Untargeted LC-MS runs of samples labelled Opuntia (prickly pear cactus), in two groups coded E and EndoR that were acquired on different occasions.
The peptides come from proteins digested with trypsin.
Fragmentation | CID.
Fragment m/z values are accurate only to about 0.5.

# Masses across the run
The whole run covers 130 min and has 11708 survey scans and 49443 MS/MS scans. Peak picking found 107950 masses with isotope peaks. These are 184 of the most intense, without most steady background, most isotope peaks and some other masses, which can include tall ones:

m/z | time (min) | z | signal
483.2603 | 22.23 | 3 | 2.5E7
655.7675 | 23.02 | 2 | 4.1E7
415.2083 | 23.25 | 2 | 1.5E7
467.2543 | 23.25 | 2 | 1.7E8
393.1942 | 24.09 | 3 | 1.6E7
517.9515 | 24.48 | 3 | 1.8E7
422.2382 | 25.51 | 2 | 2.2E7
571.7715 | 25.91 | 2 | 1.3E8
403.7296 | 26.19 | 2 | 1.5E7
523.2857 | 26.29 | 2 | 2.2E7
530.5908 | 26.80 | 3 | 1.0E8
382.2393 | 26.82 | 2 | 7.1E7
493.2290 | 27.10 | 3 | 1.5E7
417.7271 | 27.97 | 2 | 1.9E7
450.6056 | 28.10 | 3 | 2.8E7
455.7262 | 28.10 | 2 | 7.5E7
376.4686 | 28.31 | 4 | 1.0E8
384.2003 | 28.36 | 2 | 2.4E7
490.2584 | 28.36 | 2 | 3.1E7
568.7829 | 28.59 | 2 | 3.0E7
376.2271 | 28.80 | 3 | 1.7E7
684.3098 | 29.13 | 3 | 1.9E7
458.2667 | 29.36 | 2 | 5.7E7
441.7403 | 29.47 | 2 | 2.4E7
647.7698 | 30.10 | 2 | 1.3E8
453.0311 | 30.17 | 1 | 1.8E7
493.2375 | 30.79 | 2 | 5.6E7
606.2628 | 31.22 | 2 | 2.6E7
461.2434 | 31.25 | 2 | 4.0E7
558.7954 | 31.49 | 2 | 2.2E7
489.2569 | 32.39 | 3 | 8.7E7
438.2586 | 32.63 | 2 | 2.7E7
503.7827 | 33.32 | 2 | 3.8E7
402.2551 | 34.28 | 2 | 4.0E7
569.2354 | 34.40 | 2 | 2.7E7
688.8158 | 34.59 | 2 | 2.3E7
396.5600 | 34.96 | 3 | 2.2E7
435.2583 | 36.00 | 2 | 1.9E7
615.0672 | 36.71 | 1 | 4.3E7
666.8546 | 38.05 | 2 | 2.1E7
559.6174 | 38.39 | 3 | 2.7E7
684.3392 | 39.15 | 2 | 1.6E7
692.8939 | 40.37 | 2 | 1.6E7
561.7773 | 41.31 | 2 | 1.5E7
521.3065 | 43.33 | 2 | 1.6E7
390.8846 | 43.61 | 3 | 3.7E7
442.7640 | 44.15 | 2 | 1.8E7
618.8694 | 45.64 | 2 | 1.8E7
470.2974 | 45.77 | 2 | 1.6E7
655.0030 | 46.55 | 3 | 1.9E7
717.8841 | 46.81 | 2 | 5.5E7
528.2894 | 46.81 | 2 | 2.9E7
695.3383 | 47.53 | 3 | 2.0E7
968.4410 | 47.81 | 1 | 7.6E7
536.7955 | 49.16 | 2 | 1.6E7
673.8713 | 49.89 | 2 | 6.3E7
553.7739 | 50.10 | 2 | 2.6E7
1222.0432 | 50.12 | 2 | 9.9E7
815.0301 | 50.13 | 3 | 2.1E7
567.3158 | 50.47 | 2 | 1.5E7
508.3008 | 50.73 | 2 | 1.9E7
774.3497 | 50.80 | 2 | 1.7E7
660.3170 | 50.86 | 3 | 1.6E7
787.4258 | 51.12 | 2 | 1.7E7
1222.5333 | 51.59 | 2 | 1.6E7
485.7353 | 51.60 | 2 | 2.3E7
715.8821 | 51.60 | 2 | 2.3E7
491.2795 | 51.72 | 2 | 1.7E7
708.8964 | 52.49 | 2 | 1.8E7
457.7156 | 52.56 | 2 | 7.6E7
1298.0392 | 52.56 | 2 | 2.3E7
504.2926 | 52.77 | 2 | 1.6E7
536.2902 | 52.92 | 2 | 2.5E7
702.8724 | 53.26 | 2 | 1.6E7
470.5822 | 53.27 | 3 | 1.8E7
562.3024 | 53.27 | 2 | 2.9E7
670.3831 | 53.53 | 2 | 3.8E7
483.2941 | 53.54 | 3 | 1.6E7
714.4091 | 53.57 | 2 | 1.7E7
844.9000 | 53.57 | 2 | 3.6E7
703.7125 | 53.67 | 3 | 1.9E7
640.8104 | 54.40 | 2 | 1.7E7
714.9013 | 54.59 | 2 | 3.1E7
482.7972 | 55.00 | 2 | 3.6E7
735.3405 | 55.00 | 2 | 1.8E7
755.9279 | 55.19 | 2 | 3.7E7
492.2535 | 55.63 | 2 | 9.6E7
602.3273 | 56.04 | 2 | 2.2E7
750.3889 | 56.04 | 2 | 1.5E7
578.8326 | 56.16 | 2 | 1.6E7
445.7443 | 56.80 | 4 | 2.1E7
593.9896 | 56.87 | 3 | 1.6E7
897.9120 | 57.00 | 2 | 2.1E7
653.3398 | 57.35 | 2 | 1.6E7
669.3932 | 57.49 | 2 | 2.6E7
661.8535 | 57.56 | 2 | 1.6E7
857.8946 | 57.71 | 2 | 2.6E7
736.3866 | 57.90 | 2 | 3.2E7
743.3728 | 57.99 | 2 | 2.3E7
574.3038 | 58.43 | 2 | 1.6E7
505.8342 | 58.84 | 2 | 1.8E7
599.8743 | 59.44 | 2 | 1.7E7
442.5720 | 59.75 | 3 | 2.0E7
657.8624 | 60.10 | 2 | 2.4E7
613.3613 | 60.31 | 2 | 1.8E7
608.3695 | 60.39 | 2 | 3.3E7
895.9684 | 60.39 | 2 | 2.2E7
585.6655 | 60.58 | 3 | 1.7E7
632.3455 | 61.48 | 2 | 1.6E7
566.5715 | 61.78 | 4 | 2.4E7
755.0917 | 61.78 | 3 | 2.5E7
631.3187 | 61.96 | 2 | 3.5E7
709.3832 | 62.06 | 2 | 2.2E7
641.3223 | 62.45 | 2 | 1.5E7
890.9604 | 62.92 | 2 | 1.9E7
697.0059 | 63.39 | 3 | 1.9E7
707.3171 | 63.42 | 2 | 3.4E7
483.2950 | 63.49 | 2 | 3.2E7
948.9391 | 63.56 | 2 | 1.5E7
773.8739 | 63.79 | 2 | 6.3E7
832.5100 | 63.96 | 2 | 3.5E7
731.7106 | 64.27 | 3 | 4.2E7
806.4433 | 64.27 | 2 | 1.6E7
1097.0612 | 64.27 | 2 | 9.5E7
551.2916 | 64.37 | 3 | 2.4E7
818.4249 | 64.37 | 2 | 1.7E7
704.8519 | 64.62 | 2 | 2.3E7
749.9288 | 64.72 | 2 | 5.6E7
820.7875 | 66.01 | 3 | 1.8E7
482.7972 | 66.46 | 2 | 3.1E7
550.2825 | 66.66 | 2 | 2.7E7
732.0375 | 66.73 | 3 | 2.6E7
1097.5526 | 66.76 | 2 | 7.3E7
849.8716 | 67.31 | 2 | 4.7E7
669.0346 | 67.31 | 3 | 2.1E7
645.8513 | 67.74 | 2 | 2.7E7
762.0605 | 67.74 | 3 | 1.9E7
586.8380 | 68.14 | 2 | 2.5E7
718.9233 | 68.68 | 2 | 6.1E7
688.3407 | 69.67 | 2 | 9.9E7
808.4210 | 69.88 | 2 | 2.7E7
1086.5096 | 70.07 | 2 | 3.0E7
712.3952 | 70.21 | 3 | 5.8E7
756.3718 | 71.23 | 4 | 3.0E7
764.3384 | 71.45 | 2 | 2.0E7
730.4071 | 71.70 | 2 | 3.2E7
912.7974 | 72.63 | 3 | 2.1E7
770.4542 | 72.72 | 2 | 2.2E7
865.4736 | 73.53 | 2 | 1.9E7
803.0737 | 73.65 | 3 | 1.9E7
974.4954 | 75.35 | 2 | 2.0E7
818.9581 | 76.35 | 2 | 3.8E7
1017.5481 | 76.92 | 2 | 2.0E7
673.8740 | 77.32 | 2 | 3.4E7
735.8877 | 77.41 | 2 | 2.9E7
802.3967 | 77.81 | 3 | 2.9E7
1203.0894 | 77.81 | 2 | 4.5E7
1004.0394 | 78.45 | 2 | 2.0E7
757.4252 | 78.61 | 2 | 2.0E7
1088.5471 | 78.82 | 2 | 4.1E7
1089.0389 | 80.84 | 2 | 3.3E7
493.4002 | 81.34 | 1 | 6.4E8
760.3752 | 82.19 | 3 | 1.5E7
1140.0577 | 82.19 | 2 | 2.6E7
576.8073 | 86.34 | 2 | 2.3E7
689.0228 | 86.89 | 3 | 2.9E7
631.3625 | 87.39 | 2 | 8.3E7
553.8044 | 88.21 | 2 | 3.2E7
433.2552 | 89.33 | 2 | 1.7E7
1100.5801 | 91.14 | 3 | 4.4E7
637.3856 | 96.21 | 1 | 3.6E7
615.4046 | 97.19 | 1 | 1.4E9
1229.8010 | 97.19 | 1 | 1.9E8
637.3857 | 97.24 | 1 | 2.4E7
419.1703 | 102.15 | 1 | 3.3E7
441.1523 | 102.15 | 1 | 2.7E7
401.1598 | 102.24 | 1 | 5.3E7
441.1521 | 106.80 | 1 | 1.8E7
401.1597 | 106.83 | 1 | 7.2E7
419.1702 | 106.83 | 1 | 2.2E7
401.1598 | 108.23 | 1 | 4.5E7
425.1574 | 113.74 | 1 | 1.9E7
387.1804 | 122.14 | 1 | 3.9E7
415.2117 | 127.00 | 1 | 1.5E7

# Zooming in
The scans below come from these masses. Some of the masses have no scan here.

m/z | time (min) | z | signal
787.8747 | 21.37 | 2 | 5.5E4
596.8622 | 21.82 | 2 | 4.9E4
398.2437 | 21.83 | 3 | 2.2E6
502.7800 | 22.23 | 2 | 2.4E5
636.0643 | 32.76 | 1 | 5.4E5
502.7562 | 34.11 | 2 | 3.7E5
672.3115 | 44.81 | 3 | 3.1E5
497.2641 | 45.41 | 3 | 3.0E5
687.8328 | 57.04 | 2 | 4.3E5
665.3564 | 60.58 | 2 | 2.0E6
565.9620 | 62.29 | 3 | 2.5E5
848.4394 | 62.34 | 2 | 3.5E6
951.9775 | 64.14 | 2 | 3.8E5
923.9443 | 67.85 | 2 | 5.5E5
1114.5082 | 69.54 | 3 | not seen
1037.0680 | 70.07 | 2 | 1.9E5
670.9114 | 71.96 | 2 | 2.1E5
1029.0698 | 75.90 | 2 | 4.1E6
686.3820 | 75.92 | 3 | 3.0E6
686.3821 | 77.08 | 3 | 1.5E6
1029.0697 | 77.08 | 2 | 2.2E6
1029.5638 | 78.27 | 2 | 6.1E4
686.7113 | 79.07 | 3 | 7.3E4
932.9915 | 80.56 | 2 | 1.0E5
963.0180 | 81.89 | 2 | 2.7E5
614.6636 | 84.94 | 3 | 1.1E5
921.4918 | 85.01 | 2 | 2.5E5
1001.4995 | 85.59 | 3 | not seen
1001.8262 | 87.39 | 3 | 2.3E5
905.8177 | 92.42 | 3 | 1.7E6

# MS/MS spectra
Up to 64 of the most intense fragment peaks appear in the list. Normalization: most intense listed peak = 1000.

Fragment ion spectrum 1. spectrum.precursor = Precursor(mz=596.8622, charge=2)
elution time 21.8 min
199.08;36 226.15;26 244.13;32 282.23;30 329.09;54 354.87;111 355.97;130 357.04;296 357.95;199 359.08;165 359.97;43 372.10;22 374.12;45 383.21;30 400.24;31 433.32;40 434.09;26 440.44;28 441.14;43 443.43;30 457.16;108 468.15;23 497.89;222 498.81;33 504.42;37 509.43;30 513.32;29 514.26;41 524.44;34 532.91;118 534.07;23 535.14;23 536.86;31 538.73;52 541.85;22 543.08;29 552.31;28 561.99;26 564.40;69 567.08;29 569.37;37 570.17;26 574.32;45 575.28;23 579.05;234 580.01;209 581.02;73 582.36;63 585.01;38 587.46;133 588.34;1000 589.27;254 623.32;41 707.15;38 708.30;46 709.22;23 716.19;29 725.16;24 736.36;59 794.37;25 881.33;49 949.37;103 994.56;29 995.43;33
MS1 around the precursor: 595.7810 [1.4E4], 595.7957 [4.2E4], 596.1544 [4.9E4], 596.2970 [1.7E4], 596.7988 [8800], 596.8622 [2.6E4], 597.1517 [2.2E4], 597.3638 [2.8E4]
Matched peaks:
199.08	b2
244.13	y2
383.21	y3-NH3
400.24	y3
457.16	y4
468.15	b5-H2O
497.89	y9^2+
587.46	parent-H2O^2+
623.32	b6
736.36	b7
794.37	y7
881.33	y8
949.37	b9
994.56	y9
Possible peptides: {"VVLSSHLGRPK": "99%"}

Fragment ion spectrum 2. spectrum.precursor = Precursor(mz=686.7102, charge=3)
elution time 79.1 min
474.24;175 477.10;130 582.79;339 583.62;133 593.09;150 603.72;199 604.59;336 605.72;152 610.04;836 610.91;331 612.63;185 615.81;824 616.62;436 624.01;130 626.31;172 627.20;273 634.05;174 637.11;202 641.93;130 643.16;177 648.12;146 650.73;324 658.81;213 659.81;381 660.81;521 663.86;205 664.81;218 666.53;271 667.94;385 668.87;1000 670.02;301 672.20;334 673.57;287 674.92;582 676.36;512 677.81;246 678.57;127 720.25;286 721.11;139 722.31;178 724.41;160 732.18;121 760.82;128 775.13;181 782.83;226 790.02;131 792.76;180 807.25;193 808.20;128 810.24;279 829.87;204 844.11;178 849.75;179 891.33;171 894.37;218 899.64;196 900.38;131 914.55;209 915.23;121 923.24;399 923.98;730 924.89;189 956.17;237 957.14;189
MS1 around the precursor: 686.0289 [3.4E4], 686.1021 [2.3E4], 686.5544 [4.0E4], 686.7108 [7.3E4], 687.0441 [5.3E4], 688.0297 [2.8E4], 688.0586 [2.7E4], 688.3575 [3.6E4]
Matched peaks:
474.24	y4
582.79	b13^2+
626.31	b14^2+
676.36	y13^2+
720.25	y6
721.11	y6 isotope
790.02	y16^2+
807.25	y7
808.20	y7 isotope
894.37	y8
923.98	y19^2+
Possible peptides: {"VIPGLLGGSADLASSN(+0.98)MTLLK": "95%"}

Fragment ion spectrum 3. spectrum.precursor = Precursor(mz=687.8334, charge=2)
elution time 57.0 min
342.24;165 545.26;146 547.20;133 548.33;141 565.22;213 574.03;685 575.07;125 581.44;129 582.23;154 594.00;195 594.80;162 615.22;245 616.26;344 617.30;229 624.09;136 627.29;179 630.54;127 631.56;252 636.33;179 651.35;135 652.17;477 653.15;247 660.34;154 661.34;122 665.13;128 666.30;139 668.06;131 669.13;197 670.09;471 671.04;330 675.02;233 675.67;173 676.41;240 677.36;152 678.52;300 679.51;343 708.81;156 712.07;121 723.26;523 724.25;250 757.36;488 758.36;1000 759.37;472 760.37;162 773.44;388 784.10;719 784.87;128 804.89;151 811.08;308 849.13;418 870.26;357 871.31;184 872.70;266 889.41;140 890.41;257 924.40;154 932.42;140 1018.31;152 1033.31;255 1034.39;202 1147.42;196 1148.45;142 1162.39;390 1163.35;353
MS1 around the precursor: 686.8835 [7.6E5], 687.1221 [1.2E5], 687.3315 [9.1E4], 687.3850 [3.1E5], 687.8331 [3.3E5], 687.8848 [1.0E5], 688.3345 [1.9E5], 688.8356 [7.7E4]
Matched peaks:
342.24	b3
652.17	y5
653.15	y5 isotope
723.26	y6
724.25	y6 isotope
870.26	y7
871.31	y7 isotope
1033.31	y8
1034.39	y8 isotope
1162.39	y9
1163.35	y9 isotope
Possible peptides: {"LVEYFADEFNK": "90%"}

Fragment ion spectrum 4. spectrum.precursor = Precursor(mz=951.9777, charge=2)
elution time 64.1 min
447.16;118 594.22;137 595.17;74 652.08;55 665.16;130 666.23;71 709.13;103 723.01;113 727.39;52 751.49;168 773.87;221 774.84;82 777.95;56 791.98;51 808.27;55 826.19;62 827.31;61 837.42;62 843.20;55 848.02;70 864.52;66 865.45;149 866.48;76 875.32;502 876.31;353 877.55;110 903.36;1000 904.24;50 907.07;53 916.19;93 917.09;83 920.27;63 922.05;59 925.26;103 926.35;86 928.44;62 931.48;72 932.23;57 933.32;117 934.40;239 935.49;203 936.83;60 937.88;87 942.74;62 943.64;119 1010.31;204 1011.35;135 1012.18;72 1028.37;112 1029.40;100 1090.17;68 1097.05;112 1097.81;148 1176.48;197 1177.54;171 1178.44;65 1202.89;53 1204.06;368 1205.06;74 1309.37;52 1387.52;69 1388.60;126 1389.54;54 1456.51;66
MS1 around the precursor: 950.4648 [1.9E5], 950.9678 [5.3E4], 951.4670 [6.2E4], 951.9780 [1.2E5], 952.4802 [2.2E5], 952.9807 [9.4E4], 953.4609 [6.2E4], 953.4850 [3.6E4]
Matched peaks:
447.16	y4
594.22	y5
652.08	b9-H2O
665.16	y6
666.23	y6 isotope
709.13	b10-H2O
723.01	y15^2+
751.49	y16^2+
875.32	y8
876.31	y8 isotope
1010.31	b13-H2O
1011.35	b13-H2O isotope
1028.37	b13
1176.48	y11
1177.54	y11 isotope
1387.52	y14
1456.51	b17
Possible peptides: {"SSGGLGGPGGPGFPLAFGQSR": "99%"}

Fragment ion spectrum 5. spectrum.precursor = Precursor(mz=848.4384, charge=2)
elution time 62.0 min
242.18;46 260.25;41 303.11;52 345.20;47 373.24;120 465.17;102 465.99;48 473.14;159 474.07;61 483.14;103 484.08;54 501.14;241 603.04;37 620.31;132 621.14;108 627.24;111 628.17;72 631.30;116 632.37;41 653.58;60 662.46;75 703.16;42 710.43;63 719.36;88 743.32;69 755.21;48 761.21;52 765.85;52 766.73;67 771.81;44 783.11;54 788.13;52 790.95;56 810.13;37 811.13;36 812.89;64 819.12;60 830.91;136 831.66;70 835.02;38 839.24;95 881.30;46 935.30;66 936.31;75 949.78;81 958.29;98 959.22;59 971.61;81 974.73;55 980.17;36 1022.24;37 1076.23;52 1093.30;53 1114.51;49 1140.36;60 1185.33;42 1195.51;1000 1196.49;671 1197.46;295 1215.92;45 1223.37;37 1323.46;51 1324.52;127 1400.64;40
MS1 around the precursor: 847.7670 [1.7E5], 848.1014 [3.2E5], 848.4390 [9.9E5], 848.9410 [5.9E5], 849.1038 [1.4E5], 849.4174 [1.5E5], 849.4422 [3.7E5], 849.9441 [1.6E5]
Matched peaks:
242.18	b3-H2O
303.11	y2
345.20	a4
373.24	b4
473.14	y4
474.07	y4 isotope
483.14	b5-H2O
501.14	b5
620.31	y5
662.46	y11^2+
719.36	y6
743.32	b7-H2O
761.21	b7
839.24	parent-H2O^2+
1195.51	y10
1196.49	y10 isotope
Possible peptides: {"STALQPYSEVFGLQR": "99%"}

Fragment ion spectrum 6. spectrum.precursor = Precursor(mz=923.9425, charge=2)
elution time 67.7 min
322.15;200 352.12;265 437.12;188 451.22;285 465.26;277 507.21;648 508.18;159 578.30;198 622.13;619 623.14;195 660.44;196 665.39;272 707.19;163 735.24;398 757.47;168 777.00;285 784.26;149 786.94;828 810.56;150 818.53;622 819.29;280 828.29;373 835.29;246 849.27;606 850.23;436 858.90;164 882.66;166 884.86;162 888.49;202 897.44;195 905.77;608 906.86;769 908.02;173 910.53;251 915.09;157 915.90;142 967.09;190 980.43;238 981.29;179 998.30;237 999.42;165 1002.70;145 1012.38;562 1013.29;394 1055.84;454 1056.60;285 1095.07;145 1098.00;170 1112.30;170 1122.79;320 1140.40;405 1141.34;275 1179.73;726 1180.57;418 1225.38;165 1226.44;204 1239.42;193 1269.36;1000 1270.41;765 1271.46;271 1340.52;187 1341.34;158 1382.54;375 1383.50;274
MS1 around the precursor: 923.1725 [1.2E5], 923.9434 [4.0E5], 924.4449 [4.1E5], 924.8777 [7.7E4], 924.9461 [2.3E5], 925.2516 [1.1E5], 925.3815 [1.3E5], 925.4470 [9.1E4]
Matched peaks:
322.15	y2
352.12	b3
437.12	a4
507.21	y4
508.18	y4 isotope
578.30	b5
622.13	y5
623.14	y5 isotope
707.19	b6
735.24	y6
777.00	y13^2+
835.29	b7
849.27	y7
915.09	parent-H2O^2+
998.30	b8
999.42	b8 isotope
1012.38	y8
1013.29	y8 isotope
1112.30	b9
1140.40	y9
1141.34	y9 isotope
1225.38	b10
1269.36	y10
1270.41	y10 isotope
1340.52	b11
1341.34	b11 isotope
1382.54	y11
1383.50	y11 isotope
Possible peptides: {"MYGLIEQYNLN(+0.98)GQFR": "95%"}

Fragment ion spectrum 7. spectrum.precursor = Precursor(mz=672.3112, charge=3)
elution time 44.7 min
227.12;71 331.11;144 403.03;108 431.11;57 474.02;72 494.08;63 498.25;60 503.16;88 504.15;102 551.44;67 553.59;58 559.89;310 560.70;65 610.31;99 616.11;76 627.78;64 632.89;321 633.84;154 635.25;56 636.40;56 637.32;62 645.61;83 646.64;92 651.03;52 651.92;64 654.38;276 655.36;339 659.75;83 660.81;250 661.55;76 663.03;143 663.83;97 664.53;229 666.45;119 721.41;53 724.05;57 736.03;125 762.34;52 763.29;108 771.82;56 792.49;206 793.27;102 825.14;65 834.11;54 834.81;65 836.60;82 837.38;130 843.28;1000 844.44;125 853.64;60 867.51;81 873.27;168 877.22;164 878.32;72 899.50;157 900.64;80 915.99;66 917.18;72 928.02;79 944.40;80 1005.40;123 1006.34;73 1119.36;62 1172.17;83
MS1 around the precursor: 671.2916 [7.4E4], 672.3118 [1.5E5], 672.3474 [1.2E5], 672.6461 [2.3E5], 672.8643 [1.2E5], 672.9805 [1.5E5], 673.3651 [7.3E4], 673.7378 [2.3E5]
Matched peaks:
331.11	b3
503.16	y8^2+
553.59	y9^2+
666.45	parent-H2O^3+
762.34	y6
792.49	y13^2+
843.28	y14^2+
899.50	y15^2+
928.02	y16^2+
Possible peptides: {"C(+57.02)GLTNSNYTELSHVYEK": "90%"}

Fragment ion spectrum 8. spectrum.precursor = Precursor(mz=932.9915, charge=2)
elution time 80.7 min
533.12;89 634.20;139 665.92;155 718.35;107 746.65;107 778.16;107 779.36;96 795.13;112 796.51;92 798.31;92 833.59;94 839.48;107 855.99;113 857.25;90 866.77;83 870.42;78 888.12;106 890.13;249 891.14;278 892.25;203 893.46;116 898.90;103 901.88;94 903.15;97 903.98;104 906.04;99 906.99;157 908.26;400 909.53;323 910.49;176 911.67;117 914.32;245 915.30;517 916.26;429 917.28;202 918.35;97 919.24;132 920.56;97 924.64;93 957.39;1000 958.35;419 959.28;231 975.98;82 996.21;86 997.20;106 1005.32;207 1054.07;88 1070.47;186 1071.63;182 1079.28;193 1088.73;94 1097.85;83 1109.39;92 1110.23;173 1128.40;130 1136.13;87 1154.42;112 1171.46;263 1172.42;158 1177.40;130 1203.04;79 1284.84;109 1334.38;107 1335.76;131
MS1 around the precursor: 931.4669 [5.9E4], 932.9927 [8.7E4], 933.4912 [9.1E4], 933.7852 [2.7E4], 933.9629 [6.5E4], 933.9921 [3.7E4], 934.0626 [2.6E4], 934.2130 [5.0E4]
Matched peaks:
533.12	y5
634.20	y6
778.16	b7-NH3
795.13	b7
908.26	b8
957.39	y9
958.35	y9 isotope
1005.32	b9
1070.47	y10
1171.46	y11
1172.42	y11 isotope
Possible peptides: {"GMLNDYTLPLLTDSALK": "99%"}

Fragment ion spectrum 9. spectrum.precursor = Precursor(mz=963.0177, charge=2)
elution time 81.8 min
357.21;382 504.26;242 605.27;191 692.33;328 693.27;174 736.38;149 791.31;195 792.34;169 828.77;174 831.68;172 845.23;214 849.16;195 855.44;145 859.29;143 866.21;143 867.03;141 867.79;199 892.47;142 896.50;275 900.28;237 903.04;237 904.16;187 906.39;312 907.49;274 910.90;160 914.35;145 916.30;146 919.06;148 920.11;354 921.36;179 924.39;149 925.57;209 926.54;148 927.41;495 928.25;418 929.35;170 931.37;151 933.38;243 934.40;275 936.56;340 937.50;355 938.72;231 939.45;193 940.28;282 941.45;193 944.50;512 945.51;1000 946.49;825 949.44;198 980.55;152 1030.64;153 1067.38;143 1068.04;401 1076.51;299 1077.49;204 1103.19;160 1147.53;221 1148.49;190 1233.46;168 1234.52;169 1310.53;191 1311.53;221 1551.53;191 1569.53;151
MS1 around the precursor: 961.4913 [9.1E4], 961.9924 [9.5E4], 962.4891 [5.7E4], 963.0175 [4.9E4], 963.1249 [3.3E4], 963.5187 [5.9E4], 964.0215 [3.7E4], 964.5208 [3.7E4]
Matched peaks:
357.21	y3
504.26	y4
605.27	y5
692.33	y6
693.27	y6 isotope
791.31	y7
906.39	y8
944.50	b9-H2O
1076.51	y10
1077.49	y10 isotope
1147.53	y11
1148.49	y11 isotope
1233.46	b12
1310.53	y12
Possible peptides: {"TSVLDVYALGDVSTFPLK": "99%"}

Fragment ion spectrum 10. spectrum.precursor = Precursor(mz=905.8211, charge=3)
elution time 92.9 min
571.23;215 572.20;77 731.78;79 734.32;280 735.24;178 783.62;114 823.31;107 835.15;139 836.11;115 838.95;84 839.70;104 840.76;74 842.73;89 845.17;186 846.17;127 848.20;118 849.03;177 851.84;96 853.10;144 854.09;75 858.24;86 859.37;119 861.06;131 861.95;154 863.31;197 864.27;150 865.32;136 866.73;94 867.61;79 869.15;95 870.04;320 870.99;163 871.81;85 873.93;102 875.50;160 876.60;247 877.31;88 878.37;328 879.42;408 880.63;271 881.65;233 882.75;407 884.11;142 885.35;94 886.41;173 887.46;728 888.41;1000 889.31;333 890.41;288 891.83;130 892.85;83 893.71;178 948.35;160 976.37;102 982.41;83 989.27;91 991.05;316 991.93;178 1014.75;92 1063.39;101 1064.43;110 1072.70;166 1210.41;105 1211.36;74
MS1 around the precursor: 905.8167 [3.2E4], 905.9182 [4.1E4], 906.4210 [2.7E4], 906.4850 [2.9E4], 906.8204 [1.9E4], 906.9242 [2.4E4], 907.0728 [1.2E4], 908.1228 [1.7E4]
Matched peaks:
571.23	y5
572.20	y5 isotope
734.32	y6
863.31	y7
870.04	b16^2+
879.42	b8
882.75	y15^2+
976.37	y8
991.05	b18^2+
1072.70	b19^2+
Possible peptides: {"DLNKPVIVASQLLESMIEYPTPTR picked at isotope +1": "85%", "anything else": "15%"}

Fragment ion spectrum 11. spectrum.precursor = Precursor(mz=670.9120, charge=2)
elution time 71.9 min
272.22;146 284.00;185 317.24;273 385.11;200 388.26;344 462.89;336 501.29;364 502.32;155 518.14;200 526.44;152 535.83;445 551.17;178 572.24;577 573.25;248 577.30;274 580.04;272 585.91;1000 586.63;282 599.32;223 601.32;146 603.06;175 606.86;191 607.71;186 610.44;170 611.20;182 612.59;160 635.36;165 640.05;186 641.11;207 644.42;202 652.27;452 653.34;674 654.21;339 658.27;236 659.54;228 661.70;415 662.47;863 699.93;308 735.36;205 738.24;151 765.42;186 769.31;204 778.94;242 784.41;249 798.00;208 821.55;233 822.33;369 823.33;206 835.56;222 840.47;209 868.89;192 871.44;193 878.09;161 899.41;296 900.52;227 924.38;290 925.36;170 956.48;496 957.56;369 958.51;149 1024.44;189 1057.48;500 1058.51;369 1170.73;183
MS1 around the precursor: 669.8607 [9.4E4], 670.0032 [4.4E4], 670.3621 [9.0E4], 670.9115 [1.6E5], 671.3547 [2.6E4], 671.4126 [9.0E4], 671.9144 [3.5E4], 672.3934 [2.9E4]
Matched peaks:
284.00	b3
317.24	y3
385.11	b4
388.26	y4
501.29	y5
502.32	y5 isotope
572.24	y6
573.25	y6 isotope
585.91	y12^2+
652.27	b7-H2O
661.70	parent-H2O^2+
769.31	b8
784.41	y8
822.33	b9-H2O
823.33	b9-H2O isotope
840.47	b9
899.41	y9
956.48	y10
957.56	y10 isotope
1024.44	b11
1057.48	y11
1058.51	y11 isotope
1170.73	y12
Possible peptides: {"VALTGDIVALAGLK": "99%"}

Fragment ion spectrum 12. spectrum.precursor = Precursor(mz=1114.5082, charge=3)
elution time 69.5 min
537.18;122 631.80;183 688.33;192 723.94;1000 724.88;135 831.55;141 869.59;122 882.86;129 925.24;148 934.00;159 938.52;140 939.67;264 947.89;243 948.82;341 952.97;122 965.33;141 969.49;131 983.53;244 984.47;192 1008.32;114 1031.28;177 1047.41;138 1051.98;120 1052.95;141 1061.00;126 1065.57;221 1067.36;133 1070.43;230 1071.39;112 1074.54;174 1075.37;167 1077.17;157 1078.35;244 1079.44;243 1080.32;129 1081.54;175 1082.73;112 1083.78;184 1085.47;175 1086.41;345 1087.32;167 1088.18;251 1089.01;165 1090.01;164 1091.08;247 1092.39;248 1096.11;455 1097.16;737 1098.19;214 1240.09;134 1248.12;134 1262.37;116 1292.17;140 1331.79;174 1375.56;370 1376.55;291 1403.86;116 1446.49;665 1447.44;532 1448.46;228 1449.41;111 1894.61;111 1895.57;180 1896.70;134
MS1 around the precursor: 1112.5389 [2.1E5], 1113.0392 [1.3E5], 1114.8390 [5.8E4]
Matched peaks:
537.18	y4
631.80	y11^2+
723.94	y13^2+
947.89	b16^2+
1262.37	y22^2+ or y11
1446.49	y13 or b26^2+
Possible peptides: {"TKDQVMDYVNQLC(+57.02)DAIPSPNQESAVSC(+57.02)DR picked at isotope +1": "50%", "anything else": "50%"}

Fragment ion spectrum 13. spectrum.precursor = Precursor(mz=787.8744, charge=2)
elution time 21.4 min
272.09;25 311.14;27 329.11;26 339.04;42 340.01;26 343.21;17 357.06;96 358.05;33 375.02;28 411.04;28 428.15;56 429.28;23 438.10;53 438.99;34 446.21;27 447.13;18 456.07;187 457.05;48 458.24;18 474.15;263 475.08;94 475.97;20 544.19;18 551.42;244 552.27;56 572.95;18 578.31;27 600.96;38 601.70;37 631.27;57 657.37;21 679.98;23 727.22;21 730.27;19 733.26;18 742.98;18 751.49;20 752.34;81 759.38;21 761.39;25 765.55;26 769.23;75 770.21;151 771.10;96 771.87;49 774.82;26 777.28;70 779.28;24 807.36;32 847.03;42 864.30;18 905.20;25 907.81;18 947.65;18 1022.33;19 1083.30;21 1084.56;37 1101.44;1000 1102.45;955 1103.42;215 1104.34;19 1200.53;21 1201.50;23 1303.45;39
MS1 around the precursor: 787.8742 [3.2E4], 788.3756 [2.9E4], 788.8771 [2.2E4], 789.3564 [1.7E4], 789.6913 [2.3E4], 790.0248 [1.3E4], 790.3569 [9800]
Matched peaks:
272.09	y2
343.21	y3
357.06	b4-H2O
375.02	b4
446.21	a5
456.07	b5-H2O
474.15	b5
475.08	b5 isotope
544.19	y6
551.42	y12^2+
631.27	y7
759.38	y8
1101.44	y12
1200.53	y13
1303.45	b15
Possible peptides: {"ESSAVPTGSQSSGGAPR": "99%"}

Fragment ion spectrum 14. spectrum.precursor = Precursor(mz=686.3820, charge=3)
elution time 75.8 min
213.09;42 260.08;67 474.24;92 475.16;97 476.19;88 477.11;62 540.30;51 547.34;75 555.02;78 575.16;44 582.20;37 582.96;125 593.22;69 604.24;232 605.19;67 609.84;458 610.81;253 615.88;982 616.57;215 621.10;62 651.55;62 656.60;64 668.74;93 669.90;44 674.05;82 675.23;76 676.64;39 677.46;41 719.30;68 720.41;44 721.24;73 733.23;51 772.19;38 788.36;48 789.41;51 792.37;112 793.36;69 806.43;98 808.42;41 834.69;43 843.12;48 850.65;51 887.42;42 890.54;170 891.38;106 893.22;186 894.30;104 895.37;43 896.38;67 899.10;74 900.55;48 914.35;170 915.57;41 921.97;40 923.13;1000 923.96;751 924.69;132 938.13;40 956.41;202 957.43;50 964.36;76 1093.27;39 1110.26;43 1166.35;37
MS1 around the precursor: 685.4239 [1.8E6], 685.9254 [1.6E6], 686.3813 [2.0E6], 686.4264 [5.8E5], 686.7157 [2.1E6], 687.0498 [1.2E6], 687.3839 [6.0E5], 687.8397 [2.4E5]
Matched peaks:
213.09	b2
260.08	y2
474.24	y4
547.34	b12^2+
582.96	b13^2+
593.22	b6
719.30	y6
788.36	y7-H2O
792.37	b17^2+
806.43	y7
890.54	b19-H2O^2+
893.22	y8
894.30	y8 isotope
914.35	y19-NH3^2+ or y19-H2O^2+
923.13	y19^2+
956.41	b20^2+
964.36	y9
Possible peptides: {"VIPGLLGGSADLASSNMTLLK": "85%", "VLPGLLGGSADLASSNMTLLK": "10%"}
The I/L forms fit the peaks equally well.

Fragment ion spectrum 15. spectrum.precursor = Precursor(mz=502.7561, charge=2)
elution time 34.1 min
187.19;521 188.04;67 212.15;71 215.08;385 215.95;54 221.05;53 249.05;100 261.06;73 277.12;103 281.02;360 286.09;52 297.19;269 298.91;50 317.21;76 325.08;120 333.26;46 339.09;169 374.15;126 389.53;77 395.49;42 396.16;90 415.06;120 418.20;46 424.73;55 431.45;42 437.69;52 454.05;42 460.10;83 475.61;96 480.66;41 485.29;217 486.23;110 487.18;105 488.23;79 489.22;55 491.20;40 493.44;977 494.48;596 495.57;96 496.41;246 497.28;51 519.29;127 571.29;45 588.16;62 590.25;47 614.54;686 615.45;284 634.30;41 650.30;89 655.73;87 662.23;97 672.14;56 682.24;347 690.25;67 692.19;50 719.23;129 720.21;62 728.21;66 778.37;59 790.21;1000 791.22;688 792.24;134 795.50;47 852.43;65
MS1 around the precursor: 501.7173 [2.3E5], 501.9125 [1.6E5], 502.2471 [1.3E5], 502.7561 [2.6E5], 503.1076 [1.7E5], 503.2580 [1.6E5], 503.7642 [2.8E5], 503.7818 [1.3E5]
Matched peaks:
187.19	a2
215.08	b2
286.09	b3
333.26	y2
415.06	b4
493.44	parent-H2O^2+
590.25	y5
672.14	b7
719.23	y6
720.21	y6 isotope
790.21	y7
Possible peptides: {"TLAEDAAWK": "35%", "anything else": "65%"}

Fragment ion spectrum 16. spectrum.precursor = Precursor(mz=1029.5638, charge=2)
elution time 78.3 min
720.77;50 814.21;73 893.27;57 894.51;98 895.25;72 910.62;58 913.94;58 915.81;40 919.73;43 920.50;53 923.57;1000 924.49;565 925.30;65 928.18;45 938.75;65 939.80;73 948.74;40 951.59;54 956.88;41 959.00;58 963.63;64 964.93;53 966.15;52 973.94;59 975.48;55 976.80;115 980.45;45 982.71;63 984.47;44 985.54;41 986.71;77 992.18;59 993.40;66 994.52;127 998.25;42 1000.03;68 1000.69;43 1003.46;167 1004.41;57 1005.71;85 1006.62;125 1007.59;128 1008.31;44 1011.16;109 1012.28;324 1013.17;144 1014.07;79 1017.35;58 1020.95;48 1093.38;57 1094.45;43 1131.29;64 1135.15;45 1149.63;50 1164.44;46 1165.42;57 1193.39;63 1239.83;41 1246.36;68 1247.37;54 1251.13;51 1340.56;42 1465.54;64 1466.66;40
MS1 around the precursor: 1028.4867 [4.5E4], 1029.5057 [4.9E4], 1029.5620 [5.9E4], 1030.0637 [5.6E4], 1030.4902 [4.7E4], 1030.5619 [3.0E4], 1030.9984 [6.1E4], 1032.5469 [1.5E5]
Matched peaks: no assignments
Possible peptides: no confident match

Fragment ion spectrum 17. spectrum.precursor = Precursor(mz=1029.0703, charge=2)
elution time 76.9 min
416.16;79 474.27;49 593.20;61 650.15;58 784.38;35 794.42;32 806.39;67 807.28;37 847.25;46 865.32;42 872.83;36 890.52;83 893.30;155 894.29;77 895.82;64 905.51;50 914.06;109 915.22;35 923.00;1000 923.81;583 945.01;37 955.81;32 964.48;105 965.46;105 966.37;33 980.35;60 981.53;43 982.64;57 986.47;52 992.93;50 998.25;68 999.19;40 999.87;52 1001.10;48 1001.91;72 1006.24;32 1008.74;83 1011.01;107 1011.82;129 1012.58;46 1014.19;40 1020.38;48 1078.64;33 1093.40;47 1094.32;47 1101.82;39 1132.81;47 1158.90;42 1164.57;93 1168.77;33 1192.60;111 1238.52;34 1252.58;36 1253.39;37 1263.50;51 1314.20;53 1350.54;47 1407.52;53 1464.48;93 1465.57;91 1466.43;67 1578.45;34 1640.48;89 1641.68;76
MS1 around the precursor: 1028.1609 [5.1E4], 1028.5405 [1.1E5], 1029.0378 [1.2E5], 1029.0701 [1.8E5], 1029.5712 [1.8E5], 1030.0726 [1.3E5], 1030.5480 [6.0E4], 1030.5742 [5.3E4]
The same neutral mass as scan 14, at another charge. The peaks in common include that scan's b6, y4, y7, y8, y9 and y19^2+.
Matched peaks:
474.27	y4
593.20	b6
650.15	b7
794.42	b9
806.39	y7
807.28	y7 isotope
847.25	b10-H2O
865.32	b10
893.30	y8
894.29	y8 isotope
914.06	y19-H2O^2+
923.00	y19^2+
964.48	y9
980.35	b11
981.53	b11 isotope
1093.40	b12
1164.57	b13
1192.60	y11
1263.50	y12
1350.54	y13
1407.52	y14
1464.48	y15
1465.57	y15 isotope
Possible peptides: {"VIPGLLGGSADLASSNMTLLK": "85%", "VLPGLLGGSADLASSNMTLLK": "10%"}
The I/L forms fit the peaks equally well.

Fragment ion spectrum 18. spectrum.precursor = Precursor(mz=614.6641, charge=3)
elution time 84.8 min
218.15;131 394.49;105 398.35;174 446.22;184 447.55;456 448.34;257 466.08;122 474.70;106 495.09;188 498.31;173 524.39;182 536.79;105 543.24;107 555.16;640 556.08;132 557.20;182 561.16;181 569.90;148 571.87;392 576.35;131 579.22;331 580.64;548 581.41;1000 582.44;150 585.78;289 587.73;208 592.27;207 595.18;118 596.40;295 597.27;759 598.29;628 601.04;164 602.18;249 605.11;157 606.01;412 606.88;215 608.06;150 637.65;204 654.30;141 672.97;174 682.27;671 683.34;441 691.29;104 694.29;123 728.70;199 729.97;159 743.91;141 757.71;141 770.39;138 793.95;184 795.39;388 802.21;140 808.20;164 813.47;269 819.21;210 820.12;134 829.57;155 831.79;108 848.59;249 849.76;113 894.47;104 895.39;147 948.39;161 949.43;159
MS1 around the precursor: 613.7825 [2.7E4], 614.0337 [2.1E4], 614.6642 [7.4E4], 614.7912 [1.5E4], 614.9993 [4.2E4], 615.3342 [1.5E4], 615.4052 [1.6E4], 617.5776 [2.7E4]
Matched peaks:
218.15	y2
398.35	b8^2+
446.22	y4
447.55	b9^2+
474.70	y8^2+
498.31	b5
524.39	y9^2+
557.20	y5-H2O
569.90	b11^2+
580.64	y10^2+
672.97	y12^2+
682.27	b7
795.39	b8
802.21	y7-NH3
819.21	y7
820.12	y7 isotope
848.59	b16^2+
894.47	b9
948.39	y8
Possible peptides: {"VGEVIAILVEDEEDIAK": "99%"}

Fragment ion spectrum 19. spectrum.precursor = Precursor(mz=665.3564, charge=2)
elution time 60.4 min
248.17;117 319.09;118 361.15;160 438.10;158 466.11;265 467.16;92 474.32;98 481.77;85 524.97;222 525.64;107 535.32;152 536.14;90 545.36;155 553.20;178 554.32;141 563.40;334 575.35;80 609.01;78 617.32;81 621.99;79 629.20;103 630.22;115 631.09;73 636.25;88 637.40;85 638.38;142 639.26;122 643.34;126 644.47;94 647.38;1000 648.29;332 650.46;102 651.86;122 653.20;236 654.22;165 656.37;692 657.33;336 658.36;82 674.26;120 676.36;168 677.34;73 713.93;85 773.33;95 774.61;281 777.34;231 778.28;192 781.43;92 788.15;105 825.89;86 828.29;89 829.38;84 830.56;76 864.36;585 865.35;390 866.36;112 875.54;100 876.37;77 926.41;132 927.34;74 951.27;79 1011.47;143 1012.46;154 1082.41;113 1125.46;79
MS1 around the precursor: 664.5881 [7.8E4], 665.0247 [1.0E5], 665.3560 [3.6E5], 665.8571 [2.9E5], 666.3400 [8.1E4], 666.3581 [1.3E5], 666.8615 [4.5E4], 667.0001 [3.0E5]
Matched peaks:
248.17	y2
319.09	b3
361.15	y3
438.10	a4
466.11	b4
467.16	b4 isotope
474.32	y4
553.20	b5
563.40	y10^2+
575.35	y5
636.25	b6-H2O
656.37	parent-H2O^2+
676.36	y6
677.34	y6 isotope
777.34	y7
828.29	a8
864.36	y8
865.35	y8 isotope
951.27	b9-H2O
1011.47	y9
1082.41	b10
1125.46	y10
Possible peptides: {"GFNFSTTTLLTK": "99%"}

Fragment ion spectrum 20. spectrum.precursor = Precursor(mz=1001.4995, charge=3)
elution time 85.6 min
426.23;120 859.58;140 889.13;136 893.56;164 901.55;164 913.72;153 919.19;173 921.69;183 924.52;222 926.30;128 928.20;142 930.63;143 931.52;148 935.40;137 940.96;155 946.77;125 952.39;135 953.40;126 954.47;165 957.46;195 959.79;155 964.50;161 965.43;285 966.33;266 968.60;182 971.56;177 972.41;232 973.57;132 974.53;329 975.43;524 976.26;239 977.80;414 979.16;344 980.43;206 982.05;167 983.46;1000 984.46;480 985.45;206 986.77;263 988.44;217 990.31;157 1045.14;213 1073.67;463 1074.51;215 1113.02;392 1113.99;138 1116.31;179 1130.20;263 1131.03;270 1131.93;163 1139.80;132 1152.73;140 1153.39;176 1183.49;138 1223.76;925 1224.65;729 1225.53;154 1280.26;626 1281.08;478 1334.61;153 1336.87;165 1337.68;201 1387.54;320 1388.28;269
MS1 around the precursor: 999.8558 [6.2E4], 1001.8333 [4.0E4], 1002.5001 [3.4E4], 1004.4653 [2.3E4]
Matched peaks:
426.23	b4-H2O
919.19	b16^2+
983.46	b17^2+
1045.14	y19^2+
1073.67	y20^2+
1131.03	y21^2+
1223.76	y22^2+
1280.26	y23^2+
1336.87	y24^2+ or b24^2+
1387.54	y25^2+
Possible peptides: {"TQTIIWNGPMGVFEFDKFAMGTEAIAK": "90%"}

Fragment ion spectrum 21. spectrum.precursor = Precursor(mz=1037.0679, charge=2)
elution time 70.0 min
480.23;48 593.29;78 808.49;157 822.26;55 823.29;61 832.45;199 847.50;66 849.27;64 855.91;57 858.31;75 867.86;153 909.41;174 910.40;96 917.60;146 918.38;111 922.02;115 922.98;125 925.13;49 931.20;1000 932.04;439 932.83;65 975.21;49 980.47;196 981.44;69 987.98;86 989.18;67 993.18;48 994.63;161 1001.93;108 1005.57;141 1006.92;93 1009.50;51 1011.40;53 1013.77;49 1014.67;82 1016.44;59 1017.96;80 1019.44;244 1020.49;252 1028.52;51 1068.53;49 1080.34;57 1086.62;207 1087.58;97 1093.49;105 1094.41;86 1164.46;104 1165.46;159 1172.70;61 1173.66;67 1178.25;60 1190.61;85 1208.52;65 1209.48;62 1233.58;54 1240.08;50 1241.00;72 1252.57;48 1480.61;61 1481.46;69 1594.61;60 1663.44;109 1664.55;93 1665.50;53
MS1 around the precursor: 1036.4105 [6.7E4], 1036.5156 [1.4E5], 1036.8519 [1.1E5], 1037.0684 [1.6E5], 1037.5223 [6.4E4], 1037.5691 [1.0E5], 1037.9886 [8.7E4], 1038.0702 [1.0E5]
Relative to scan 17, this peptide measures about 16.00 Da heavier. Shared peaks include that scan's b6 and b13. Moved by the same mass, divided by the ion's charge: scan 17's y7 to 822.26, y8 to 909.41, y11 to 1208.52, y15 to 1480.61, y19^2+ to 931.20.
Matched peaks:
480.23	b5
593.29	b6
822.26	y7
847.50	b10-H2O
909.41	y8
910.40	y8 isotope
922.02	y19-H2O^2+
931.20	y19^2+
980.47	y9 or b11
987.98	y20^2+
1093.49	y10
1094.41	y10 isotope
1164.46	b13
1190.61	y11-H2O
1208.52	y11
1209.48	y11 isotope
1233.58	b14-H2O
1480.61	y15
1481.46	y15 isotope
Possible peptides: {"VIPGLLGGSADLASSNM(+15.99)TLLK": "80%", "VLPGLLGGSADLASSNM(+15.99)TLLK": "10%"}
The I/L forms fit the peaks equally well.

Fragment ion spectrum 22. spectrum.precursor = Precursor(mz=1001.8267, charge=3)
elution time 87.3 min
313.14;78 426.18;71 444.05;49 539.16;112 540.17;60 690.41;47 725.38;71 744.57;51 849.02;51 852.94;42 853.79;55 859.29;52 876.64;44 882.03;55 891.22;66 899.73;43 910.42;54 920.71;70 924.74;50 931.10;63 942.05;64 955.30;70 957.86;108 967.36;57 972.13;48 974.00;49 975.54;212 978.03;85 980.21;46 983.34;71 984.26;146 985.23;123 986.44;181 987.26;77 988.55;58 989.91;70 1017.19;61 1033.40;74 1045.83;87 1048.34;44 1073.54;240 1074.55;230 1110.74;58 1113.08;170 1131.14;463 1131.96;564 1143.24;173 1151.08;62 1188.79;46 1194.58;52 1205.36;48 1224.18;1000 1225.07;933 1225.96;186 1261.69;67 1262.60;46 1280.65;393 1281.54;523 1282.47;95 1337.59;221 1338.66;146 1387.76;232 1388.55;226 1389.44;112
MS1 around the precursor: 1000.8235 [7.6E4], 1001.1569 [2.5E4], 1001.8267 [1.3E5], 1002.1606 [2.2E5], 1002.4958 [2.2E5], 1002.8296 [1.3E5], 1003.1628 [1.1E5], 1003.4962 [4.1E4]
Against scan 20, the neutral mass is about 0.98 Da heavier. Recurring here: that scan's y20^2+, y21^2+, y22^2+, y23^2+ and y25^2+.
Matched peaks:
426.18	b4-H2O
444.05	b4
725.38	b6-H2O
910.42	b16-H2O^2+
931.10	y17^2+
1073.54	y20^2+
1131.14	y21^2+
1224.18	y22^2+
1280.65	y23^2+
1281.54	y12
1282.47	y12 isotope
1337.59	b24^2+ or y24^2+
1387.76	y25^2+
Possible peptides: {"TQTIIWN(+0.98)GPMGVFEFDKFAMGTEAIAK": "85%", "anything else": "15%"}

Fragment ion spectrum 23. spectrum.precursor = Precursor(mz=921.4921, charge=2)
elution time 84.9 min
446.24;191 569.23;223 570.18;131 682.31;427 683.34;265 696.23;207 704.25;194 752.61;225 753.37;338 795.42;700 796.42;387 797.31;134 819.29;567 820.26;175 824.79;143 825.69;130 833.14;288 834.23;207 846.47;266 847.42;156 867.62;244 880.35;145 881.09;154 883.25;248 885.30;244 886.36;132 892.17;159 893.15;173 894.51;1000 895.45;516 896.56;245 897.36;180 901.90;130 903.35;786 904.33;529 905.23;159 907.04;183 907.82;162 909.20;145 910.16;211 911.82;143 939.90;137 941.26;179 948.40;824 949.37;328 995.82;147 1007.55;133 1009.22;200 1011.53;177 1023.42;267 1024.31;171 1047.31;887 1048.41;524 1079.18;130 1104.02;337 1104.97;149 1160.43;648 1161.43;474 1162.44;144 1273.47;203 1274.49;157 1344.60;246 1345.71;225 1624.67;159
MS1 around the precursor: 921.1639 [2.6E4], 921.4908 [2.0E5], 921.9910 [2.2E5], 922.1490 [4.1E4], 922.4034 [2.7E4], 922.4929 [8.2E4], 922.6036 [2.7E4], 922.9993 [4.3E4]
Same neutral mass as scan 18, at another charge and at about the same time. Shared peaks include that scan's b7, b8, b9, y4, y7 and y8.
Matched peaks:
446.24	y4
569.23	b6
682.31	b7
704.25	y6
795.42	b8
796.42	b8 isotope
819.29	y7
820.26	y7 isotope
894.51	b9
895.45	b9 isotope
948.40	y8
949.37	y8 isotope
1023.42	b10
1024.31	b10 isotope
1047.31	y9
1048.41	y9 isotope
1160.43	y10
1161.43	y10 isotope
1273.47	y11
1274.49	y11 isotope
1344.60	y12
1345.71	y12 isotope
1624.67	b15
Possible peptides: {"VGEVIAILVEDEEDIAK": "99%"}

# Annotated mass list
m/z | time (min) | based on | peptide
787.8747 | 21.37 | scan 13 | ESSAVPTGSQSSGGAPR
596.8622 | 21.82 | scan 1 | VVLSSHLGRPK
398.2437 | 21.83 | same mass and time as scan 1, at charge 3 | VVLSSHLGRPK
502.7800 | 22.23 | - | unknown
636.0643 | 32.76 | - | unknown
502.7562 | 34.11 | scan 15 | TLAEDAAWK (only a guess)
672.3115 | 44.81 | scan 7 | C(+57.02)GLTNSNYTELSHVYEK
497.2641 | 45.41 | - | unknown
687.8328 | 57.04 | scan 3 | LVEYFADEFNK
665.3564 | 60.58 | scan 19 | GFNFSTTTLLTK
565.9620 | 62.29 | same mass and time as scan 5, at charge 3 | STALQPYSEVFGLQR
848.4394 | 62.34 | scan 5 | STALQPYSEVFGLQR
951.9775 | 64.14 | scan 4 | SSGGLGGPGGPGFPLAFGQSR
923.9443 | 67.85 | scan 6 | MYGLIEQYNLN(+0.98)GQFR
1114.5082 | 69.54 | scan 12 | TKDQVMDYVNQLC(+57.02)DAIPSPNQESAVSC(+57.02)DR picked at isotope +1 (only a guess)
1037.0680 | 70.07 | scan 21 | VIPGLLGGSADLASSNM(+15.99)TLLK (I or L uncertain)
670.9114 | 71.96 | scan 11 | VALTGDIVALAGLK
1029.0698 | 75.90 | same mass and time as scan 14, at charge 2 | VIPGLLGGSADLASSNMTLLK
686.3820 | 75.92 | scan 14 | VIPGLLGGSADLASSNMTLLK
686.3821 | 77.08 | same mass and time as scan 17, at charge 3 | VIPGLLGGSADLASSNMTLLK
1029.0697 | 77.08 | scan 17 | VIPGLLGGSADLASSNMTLLK
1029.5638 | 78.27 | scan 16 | unknown
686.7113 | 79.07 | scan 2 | VIPGLLGGSADLASSN(+0.98)MTLLK
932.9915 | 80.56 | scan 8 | GMLNDYTLPLLTDSALK
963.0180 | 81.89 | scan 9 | TSVLDVYALGDVSTFPLK
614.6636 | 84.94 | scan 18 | VGEVIAILVEDEEDIAK
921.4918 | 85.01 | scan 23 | VGEVIAILVEDEEDIAK
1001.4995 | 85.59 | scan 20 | TQTIIWNGPMGVFEFDKFAMGTEAIAK
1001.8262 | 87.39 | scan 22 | TQTIIWN(+0.98)GPMGVFEFDKFAMGTEAIAK
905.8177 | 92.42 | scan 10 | DLNKPVIVASQLLESMIEYPTPTR picked at isotope +1